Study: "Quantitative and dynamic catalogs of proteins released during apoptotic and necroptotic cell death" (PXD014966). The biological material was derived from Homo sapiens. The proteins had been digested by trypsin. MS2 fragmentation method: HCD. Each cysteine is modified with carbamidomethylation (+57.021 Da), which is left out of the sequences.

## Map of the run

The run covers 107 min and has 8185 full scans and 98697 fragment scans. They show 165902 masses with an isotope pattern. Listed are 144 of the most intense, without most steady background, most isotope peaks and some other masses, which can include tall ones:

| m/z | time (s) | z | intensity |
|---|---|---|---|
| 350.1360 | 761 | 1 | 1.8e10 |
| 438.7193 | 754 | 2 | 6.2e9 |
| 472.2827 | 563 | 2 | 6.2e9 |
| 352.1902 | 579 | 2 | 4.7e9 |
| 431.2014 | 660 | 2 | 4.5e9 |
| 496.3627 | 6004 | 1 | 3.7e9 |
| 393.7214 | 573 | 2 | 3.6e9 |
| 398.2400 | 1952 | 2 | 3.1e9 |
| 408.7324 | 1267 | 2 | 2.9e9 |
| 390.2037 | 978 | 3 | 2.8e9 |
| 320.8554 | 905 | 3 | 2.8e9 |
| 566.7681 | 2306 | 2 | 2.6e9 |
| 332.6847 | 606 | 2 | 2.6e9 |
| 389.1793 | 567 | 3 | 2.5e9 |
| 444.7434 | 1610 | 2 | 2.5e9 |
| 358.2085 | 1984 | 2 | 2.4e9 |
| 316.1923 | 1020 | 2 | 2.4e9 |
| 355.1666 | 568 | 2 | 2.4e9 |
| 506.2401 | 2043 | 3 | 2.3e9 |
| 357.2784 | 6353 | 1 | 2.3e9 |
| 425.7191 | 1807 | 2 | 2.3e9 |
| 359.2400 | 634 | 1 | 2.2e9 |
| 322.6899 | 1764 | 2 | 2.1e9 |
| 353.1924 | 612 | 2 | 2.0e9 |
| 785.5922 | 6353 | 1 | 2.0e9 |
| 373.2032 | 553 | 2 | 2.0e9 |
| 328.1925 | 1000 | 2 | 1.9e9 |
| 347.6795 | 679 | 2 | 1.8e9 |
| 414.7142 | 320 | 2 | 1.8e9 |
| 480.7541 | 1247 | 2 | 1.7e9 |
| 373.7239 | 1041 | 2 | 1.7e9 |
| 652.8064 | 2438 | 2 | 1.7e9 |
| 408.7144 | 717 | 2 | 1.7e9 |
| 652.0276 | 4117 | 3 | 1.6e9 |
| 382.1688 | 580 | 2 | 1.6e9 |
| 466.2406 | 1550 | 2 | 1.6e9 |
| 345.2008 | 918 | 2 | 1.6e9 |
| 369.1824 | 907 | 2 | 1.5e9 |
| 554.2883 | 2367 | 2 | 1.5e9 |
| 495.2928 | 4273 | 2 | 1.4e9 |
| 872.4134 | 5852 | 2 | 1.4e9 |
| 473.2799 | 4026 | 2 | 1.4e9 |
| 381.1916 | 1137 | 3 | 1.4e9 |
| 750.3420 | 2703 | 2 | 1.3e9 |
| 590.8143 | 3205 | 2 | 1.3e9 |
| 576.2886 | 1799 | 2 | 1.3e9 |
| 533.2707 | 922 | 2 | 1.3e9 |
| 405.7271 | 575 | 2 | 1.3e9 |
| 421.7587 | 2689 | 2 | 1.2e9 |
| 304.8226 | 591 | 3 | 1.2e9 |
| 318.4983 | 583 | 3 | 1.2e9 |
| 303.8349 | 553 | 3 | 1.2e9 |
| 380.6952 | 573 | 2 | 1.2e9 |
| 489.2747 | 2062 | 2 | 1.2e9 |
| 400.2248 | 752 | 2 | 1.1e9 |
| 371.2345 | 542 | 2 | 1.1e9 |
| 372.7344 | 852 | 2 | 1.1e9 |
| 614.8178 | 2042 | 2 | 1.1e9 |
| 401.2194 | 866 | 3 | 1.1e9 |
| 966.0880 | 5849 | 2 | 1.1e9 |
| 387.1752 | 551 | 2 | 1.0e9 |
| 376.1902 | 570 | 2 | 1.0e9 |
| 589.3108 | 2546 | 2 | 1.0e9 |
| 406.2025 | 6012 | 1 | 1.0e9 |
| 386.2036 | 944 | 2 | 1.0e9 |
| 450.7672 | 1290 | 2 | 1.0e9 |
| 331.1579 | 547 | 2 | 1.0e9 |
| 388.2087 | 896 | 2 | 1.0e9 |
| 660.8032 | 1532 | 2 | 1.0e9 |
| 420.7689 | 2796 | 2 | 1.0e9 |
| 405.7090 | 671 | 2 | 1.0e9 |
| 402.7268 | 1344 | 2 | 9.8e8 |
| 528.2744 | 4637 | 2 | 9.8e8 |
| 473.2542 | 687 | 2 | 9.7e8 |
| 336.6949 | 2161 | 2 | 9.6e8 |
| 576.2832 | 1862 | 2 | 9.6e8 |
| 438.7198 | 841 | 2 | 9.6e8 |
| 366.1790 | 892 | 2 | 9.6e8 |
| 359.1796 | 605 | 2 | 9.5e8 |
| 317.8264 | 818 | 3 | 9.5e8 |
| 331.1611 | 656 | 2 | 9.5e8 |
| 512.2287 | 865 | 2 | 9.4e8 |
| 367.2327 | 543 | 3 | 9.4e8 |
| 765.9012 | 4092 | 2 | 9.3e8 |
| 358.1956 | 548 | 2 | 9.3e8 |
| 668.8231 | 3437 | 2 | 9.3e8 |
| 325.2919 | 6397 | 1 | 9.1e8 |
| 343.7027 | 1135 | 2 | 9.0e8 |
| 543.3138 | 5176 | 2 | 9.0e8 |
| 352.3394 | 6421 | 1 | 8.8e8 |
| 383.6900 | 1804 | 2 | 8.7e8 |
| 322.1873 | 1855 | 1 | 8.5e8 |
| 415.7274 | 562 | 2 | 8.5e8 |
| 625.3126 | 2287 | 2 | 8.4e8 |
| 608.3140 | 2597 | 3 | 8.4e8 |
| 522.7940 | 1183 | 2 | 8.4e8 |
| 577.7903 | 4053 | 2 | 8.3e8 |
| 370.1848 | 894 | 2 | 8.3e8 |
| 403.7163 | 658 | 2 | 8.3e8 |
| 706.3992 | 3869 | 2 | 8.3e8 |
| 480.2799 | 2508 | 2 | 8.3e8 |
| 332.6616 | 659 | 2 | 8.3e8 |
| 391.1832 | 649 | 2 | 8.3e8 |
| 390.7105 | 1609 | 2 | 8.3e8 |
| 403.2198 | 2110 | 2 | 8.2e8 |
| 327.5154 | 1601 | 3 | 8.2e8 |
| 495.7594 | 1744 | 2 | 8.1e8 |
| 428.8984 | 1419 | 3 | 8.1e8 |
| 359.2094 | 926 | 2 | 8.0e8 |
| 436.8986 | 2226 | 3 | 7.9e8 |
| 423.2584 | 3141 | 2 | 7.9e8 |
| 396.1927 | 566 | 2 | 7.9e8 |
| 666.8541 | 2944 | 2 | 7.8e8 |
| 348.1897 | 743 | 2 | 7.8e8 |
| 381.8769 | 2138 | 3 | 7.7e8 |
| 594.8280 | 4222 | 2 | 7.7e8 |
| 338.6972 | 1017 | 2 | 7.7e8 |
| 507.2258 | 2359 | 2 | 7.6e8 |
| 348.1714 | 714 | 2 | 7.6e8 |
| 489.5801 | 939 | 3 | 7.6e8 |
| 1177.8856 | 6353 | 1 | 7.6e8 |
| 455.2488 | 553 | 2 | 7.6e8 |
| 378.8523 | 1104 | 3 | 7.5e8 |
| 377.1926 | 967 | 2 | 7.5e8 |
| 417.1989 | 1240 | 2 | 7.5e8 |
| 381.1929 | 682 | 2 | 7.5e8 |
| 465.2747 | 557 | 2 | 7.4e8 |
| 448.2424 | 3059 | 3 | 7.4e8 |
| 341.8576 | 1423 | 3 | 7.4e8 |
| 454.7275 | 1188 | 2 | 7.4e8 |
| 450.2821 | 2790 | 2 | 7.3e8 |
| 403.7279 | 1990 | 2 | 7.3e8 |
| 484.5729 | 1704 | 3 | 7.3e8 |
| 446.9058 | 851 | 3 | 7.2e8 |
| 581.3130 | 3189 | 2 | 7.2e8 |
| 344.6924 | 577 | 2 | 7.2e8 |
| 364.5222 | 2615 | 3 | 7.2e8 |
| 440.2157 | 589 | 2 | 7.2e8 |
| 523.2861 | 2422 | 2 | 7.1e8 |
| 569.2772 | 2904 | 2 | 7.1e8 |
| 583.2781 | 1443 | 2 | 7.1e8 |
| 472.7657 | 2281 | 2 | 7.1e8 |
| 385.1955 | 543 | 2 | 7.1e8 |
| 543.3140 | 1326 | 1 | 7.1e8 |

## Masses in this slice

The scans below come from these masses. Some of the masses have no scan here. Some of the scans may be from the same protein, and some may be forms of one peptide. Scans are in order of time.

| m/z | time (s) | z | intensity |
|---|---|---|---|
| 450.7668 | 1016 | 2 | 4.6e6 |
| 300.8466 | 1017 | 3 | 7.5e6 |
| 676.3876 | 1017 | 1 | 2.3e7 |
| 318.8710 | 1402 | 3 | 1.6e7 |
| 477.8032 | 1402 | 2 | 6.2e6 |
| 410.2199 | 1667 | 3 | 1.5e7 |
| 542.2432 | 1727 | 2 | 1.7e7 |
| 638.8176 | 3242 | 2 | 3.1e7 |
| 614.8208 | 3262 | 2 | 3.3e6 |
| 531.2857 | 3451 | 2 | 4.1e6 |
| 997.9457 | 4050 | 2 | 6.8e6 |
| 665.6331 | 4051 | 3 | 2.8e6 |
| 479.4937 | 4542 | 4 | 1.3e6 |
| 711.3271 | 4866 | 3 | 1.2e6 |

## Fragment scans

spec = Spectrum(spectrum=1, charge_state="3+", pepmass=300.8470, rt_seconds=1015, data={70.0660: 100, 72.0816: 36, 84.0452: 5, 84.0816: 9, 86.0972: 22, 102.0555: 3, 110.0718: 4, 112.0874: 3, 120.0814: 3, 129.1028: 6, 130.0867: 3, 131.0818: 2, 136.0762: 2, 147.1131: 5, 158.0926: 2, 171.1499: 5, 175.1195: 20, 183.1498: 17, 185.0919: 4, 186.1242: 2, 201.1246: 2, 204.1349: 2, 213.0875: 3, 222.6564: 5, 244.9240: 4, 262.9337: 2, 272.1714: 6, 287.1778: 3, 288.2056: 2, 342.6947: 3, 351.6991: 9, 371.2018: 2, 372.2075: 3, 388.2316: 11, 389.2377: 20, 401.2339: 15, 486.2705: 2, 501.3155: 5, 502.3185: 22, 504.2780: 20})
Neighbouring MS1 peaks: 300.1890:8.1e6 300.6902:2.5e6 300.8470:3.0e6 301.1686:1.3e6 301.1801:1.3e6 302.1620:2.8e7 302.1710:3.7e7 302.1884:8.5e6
Candidates, best first:
#1 VVEEIRR (prob. 0.99)
Source protein: Peroxisomal multifunctional enzyme type 2 (HSD17B4, P51659)
Labelled peaks: 72.0816 (imm. V) | 84.0452 (imm. E-H2O) | 86.0972 (imm. L/I) | 102.0555 (imm. E) | 112.0874 (imm. R-NH3) | 158.0926 (y1-NH3) | 171.1499 (a2) | 175.1195 (y1) | 222.6564 (y3++) | 287.1778 (y4++) | 342.6947 (y5-H2O++) | 351.6991 (y5++) | 401.2339 (y6++)

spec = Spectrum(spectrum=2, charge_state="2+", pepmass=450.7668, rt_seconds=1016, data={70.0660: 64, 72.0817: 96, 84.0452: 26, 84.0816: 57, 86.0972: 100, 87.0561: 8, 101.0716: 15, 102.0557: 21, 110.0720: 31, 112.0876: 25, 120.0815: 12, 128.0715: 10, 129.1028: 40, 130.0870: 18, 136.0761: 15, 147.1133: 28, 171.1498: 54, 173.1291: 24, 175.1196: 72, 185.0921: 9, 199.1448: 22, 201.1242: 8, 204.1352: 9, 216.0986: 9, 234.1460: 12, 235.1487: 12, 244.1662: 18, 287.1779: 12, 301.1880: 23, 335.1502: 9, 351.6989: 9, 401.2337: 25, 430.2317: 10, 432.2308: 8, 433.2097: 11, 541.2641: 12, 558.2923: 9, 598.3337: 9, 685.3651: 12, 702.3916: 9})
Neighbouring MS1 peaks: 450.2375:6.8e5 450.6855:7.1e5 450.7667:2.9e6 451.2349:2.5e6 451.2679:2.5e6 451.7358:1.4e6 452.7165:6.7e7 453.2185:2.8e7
Same neutral mass as scan 1, at another charge and at about the same time. Recurring here: that scan's y1, y4++, y5++ and y6++.
Candidates, best first:
#1 VVEEIRR (prob. 0.90)
Source protein: Peroxisomal multifunctional enzyme type 2 (HSD17B4, P51659)
Labelled peaks: 72.0817 (imm. V) | 84.0452 (imm. E-H2O) | 86.0972 (imm. L/I) | 102.0557 (imm. E) | 112.0876 (imm. R-NH3) | 171.1498 (a2) | 175.1196 (y1) | 199.1448 (b2) | 287.1779 (y4++) | 351.6989 (y5++) | 401.2337 (y6++) | 685.3651 (y5-NH3) | 702.3916 (y5)

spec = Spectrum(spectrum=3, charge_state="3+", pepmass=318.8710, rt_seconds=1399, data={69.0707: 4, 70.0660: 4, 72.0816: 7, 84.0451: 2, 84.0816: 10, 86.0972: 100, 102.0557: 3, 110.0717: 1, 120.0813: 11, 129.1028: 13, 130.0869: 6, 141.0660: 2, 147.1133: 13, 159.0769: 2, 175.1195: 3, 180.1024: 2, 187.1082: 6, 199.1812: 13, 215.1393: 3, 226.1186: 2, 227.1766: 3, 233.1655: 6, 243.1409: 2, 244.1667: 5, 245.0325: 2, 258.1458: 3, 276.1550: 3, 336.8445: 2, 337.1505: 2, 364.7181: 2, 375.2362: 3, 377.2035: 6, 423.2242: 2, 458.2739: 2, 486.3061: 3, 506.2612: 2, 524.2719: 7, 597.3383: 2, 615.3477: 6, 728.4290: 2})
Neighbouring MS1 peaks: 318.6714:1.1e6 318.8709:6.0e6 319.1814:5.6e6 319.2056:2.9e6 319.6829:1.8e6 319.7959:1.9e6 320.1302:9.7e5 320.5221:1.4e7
Candidates, best first:
#1 IIIENKPK (prob. 0.99)
Source protein: DNA topoisomerase 2-alpha (TOP2A, P11388)
Labelled peaks: 70.0660 (imm. P) | 84.0451 (imm. E-H2O) | 84.0816 (imm. K-NH3) | 86.0972 (imm. L/I) | 102.0557 (imm. E) | 129.1028 (y1-H2O) | 130.0869 (y1-NH3) | 147.1133 (y1) | 199.1812 (a2) | 227.1766 (b2) | 244.1667 (y2) | 364.7181 (y6++) | 486.3061 (y4) | 597.3383 (y5-H2O) | 615.3477 (y5) | 728.4290 (y6)

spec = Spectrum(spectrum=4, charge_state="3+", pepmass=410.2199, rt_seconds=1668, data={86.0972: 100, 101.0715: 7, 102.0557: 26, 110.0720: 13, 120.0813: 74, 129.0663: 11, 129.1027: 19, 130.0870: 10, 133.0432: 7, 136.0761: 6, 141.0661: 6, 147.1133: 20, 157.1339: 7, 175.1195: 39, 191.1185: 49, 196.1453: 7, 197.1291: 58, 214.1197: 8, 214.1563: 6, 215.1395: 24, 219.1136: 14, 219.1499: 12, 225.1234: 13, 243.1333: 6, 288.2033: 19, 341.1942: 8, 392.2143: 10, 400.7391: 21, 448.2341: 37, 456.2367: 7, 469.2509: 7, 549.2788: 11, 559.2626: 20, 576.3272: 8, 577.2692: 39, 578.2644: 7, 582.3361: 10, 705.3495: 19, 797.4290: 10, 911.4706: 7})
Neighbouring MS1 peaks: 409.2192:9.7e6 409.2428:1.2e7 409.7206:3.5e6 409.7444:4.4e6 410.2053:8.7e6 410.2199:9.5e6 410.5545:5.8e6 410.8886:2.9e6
Candidates, best first:
#1 AFVNSQIQGHK (prob. 0.99)
Source protein: Sorting nexin-8 (SNX8, Q9Y5X2)
Labelled peaks: 86.0972 (imm. L/I) | 101.0715 (imm. Q) | 110.0720 (imm. H) | 120.0813 (imm. F) | 129.1027 (y1-H2O) | 130.0870 (y1-NH3) | 147.1133 (y1) | 191.1185 (a2) | 214.1197 (internal VN) | 219.1136 (b2) | 341.1942 (y3) | 456.2367 (y8++) | 469.2509 (y4) | 582.3361 (y5) | 797.4290 (y7) | 911.4706 (y8)

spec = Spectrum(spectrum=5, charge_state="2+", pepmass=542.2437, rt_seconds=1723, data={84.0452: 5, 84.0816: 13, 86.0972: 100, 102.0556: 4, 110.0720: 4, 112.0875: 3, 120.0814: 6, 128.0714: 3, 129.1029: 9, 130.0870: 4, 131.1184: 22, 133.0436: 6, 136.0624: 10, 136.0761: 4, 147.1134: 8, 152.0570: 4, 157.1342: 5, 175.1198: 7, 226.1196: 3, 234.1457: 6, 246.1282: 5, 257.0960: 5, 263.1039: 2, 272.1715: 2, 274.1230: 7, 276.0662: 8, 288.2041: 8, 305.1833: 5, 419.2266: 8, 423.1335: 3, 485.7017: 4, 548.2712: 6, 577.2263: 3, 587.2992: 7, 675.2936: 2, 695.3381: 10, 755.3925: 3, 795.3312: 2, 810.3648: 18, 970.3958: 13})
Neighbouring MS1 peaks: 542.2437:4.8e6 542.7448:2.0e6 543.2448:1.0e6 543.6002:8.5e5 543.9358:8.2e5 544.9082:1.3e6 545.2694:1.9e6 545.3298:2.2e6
Candidates, best first:
#1 ICDFENASK (prob. 0.99)
Source protein: Peroxisomal multifunctional enzyme type 2 (HSD17B4, P51659)
Labelled peaks: 84.0452 (imm. E-H2O) | 84.0816 (imm. K-NH3) | 86.0972 (imm. L/I) | 102.0556 (imm. E) | 120.0814 (imm. F) | 129.1029 (y1-H2O) | 130.0870 (y1-NH3) | 133.0436 (imm. C(cam)) | 147.1134 (y1) | 234.1457 (y2) | 246.1282 (a2) | 263.1039 (internal DF) | 274.1230 (b2) | 276.0662 (internal CD) | 305.1833 (y3) | 419.2266 (y4) | 423.1335 (internal CDF) | 485.7017 (y8++) | 548.2712 (y5) | 695.3381 (y6) | 810.3648 (y7) | 970.3958 (y8)

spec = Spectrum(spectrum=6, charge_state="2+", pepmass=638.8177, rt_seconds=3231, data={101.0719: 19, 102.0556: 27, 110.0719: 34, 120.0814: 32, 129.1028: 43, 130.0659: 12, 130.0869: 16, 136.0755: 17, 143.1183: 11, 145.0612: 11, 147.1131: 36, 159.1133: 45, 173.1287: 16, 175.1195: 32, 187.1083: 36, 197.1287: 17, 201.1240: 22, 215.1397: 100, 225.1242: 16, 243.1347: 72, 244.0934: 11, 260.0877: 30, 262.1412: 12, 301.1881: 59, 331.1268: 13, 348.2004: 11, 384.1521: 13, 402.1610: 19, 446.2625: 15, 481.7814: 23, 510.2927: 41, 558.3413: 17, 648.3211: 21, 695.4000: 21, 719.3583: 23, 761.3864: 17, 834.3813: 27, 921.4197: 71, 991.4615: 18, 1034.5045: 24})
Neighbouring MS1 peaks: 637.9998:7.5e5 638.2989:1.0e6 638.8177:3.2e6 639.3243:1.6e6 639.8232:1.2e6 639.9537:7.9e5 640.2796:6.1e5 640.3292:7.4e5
Candidates, best first:
#1 SGDAAIVDM(ox)VPGK selected as M+1 (prob. 0.90)
Source protein: Elongation factor 1-alpha 1 (EEF1A1, P68104) (or a close relative)
Labelled peaks: 129.1028 (y1-H2O) | 130.0869 (y1-NH3) | 145.0612 (b2) | 147.1131 (y1) | 187.1083 (y2-NH3) | 244.0934 (internal GDA) | 260.0877 (b3) | 301.1881 (y3) | 331.1268 (b4) | 384.1521 (b5-H2O) | 402.1610 (b5) | 761.3864 (y7)

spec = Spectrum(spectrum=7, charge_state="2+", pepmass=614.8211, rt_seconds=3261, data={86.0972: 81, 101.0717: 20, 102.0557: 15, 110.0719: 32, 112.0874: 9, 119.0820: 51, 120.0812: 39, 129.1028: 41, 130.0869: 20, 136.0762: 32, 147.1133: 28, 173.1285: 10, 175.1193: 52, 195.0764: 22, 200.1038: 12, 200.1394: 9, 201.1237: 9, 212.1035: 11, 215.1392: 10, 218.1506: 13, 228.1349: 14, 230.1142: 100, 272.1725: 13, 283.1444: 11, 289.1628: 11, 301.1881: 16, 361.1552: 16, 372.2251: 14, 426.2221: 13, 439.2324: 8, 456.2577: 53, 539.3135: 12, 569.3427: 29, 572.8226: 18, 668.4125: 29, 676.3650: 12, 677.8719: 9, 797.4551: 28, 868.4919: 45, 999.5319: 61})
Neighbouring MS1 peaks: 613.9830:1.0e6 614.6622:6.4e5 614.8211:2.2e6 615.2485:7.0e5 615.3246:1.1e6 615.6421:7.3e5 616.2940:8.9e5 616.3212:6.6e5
Candidates, best first:
#1 TQMAEVLPSPR (prob. 0.99)
Source protein: DNA topoisomerase 2-alpha (TOP2A, P11388)
Labelled peaks: 86.0972 (imm. L/I) | 101.0717 (imm. Q) | 102.0557 (imm. E) | 112.0874 (imm. R-NH3) | 175.1193 (y1) | 212.1035 (b2-H2O) | 230.1142 (b2) | 272.1725 (y2) | 361.1552 (b3) | 439.2324 (y4-NH3) | 456.2577 (y4) | 569.3427 (y5) | 668.4125 (y6) | 797.4551 (y7) | 868.4919 (y8) | 999.5319 (y9)

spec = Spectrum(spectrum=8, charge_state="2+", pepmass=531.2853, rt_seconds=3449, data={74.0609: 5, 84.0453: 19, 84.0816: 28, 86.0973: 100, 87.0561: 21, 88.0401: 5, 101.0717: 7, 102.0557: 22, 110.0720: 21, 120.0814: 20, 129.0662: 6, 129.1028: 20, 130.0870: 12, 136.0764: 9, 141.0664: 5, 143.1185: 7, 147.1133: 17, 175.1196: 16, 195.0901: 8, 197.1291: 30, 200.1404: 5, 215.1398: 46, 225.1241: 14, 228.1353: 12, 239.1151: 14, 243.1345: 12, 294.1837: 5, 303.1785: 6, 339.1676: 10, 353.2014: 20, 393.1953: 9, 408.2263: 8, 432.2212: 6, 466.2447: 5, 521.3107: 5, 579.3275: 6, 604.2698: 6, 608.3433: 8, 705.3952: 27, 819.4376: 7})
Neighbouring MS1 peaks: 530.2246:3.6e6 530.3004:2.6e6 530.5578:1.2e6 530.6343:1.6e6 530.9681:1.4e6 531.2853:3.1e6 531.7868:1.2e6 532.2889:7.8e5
Candidates, best first:
#1 ELNPSLNFK (prob. 0.99)
Source protein: CCR4-NOT transcription complex subunit 1 (CNOT1, A5YKK6)
Labelled peaks: 84.0453 (imm. E-H2O) | 84.0816 (imm. K-NH3) | 86.0973 (imm. L/I) | 87.0561 (imm. N) | 102.0557 (a1) | 120.0814 (imm. F) | 129.1028 (y1-H2O) | 130.0870 (y1-NH3) | 147.1133 (y1) | 200.1404 (internal LN-CO) | 215.1398 (a2) | 225.1241 (b2-H2O) | 228.1353 (internal LN) | 243.1345 (b2) | 294.1837 (y2) | 339.1676 (b3-H2O) | 353.2014 (y6++) | 408.2263 (y3) | 521.3107 (y4) | 608.3433 (y5) | 705.3952 (y6) | 819.4376 (y7)

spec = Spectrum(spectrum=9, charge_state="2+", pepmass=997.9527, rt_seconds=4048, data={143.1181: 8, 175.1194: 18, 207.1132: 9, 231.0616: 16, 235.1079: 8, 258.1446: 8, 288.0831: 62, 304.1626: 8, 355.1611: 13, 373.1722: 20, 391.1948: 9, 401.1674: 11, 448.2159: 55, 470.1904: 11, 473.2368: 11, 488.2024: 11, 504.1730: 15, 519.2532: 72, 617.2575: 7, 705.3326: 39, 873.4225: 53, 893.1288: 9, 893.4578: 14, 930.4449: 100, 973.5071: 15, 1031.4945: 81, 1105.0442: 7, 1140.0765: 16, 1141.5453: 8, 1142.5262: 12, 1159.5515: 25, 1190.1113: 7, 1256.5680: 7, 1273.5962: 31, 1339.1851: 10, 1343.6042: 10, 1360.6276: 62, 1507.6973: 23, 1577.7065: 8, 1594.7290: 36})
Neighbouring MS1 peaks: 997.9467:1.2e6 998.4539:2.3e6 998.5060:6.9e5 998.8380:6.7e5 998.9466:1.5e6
Candidates, best first:
#1 DDGISFSNQTGPAWAGSER (prob. 0.90)
Source protein: Eukaryotic translation initiation factor 2 subunit 2 (EIF2S2, P20042)
Labelled peaks: 175.1194 (y1) | 207.1132 (internal SF-CO) | 231.0616 (b2) | 235.1079 (internal SF) | 258.1446 (internal GIS) | 288.0831 (b3) | 304.1626 (y2) | 373.1722 (a4) | 391.1948 (y3) | 401.1674 (b4) | 448.2159 (y4) | 470.1904 (b5-H2O) | 488.2024 (b5) | 519.2532 (y5) | 617.2575 (b6-H2O) | 705.3326 (y6) | 873.4225 (y8) | 930.4449 (y9) | 1031.4945 (y10) | 1141.5453 (y11-H2O) | 1142.5262 (y11-NH3) | 1159.5515 (y11) | 1256.5680 (y12-NH3) | 1273.5962 (y12) | 1343.6042 (y13-NH3) | 1360.6276 (y13) | 1507.6973 (y14) | 1577.7065 (y15-NH3) | 1594.7290 (y15)

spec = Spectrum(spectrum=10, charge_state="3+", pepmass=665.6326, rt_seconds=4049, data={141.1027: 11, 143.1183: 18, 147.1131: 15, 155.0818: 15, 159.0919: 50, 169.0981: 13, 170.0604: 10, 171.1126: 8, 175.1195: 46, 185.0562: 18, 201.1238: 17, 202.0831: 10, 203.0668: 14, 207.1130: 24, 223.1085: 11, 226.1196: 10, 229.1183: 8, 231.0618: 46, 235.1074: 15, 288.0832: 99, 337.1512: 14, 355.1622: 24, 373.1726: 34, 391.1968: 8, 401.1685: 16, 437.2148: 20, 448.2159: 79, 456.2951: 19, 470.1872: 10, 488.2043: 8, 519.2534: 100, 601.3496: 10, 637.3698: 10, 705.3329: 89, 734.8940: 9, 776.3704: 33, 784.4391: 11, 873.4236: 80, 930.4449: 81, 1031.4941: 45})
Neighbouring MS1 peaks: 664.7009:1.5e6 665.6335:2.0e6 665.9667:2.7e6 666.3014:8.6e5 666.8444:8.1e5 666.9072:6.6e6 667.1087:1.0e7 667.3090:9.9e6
Same neutral mass as scan 9, in a different charge state and at about the same time. Recurring here: that scan's y1, y3, y4, y5, y6, y8, y9 and y10.
Candidates, best first:
#1 DDGISFSNQTGPAWAGSER (prob. 0.99)
Source protein: Eukaryotic translation initiation factor 2 subunit 2 (EIF2S2, P20042)
Labelled peaks: 141.1027 (internal PA-CO) | 143.1183 (internal GI-CO) | 155.0818 (internal GP) | 159.0919 (imm. W) | 169.0981 (internal PA) | 171.1126 (internal GI) | 175.1195 (y1) | 201.1238 (internal IS) | 202.0831 (internal SN) | 203.0668 (a2) | 207.1130 (internal SF-CO) | 226.1196 (internal GPA) | 231.0618 (b2) | 235.1074 (internal SF) | 288.0832 (b3) | 373.1726 (a4) | 391.1968 (y3) | 401.1685 (b4) | 437.2148 (y8++) | 448.2159 (y4) | 470.1872 (b5-H2O) | 488.2043 (b5) | 519.2534 (y5) | 705.3329 (y6) | 776.3704 (y7) | 873.4236 (y8) | 930.4449 (y9) | 1031.4941 (y10)

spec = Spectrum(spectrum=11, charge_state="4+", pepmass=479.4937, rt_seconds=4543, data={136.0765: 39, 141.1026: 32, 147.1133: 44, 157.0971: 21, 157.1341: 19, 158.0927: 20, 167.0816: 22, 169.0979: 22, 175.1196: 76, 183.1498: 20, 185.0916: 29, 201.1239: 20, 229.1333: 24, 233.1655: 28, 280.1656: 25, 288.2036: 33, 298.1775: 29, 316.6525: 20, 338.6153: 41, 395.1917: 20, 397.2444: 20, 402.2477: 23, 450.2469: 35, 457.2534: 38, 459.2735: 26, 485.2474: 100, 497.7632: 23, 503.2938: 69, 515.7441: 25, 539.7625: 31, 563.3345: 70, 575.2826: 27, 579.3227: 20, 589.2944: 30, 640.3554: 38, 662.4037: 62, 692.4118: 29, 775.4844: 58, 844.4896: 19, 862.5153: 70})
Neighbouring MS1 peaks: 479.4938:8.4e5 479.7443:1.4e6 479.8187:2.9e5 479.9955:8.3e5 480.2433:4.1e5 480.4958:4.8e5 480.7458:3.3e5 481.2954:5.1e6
Candidates, best first: unknown

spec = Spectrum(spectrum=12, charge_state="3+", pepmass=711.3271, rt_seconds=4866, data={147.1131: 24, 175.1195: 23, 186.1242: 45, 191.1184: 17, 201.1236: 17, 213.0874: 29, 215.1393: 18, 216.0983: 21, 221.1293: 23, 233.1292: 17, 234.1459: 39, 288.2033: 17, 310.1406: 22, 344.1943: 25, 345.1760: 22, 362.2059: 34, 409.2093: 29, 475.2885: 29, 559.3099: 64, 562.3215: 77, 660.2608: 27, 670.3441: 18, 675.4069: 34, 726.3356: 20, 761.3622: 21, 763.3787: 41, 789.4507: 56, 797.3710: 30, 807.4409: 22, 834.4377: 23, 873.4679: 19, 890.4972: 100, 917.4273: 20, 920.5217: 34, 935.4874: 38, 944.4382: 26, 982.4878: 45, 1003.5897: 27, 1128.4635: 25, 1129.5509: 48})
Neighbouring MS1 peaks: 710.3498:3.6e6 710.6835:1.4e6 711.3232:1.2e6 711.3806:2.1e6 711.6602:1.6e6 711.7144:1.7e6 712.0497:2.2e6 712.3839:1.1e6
Candidates, best first:
#1 PFNGEDYTCITFQPDLSK (prob. 0.90)
Source protein: DNA topoisomerase 2-alpha (TOP2A, P11388)
Labelled peaks: 147.1131 (y1) | 234.1459 (y2) | 362.2059 (internal ITF) | 409.2093 (y7-NH3++) | 559.3099 (y5) | 660.2608 (b6) | 670.3441 (y6-NH3) | 834.4377 (y7) | 935.4874 (y8) | 944.4382 (y16++)

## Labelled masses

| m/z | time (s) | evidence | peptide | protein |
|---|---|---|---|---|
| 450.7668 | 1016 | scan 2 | VVEEIRR | HSD17B4 |
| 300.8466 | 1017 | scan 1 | VVEEIRR | HSD17B4 |
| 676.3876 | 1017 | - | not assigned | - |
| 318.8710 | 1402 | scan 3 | IIIENKPK | TOP2A |
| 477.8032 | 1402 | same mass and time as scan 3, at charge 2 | IIIENKPK | TOP2A |
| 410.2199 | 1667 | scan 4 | AFVNSQIQGHK | SNX8 |
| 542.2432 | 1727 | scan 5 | ICDFENASK | HSD17B4 |
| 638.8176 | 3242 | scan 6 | SGDAAIVDM(ox)VPGK selected as M+1 | EEF1A1 (or a close relative) |
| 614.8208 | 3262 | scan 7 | TQMAEVLPSPR | TOP2A |
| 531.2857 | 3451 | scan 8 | ELNPSLNFK | CNOT1 |
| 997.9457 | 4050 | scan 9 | DDGISFSNQTGPAWAGSER | EIF2S2 |
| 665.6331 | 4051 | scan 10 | DDGISFSNQTGPAWAGSER | EIF2S2 |
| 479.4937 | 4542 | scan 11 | not assigned | - |
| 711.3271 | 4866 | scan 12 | PFNGEDYTCITFQPDLSK | TOP2A |

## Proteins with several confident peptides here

- Scans 1, 2 and 5: 2 peptides of Peroxisomal multifunctional enzyme type 2 (HSD17B4, P51659). These scans cover residues 58-64 and 276-284 of its 736 residues.
- Scans 3, 7 and 12: 3 peptides of DNA topoisomerase 2-alpha (TOP2A, P11388). These scans cover residues 208-225, 1063-1070 and 1205-1215 of its 1531 residues.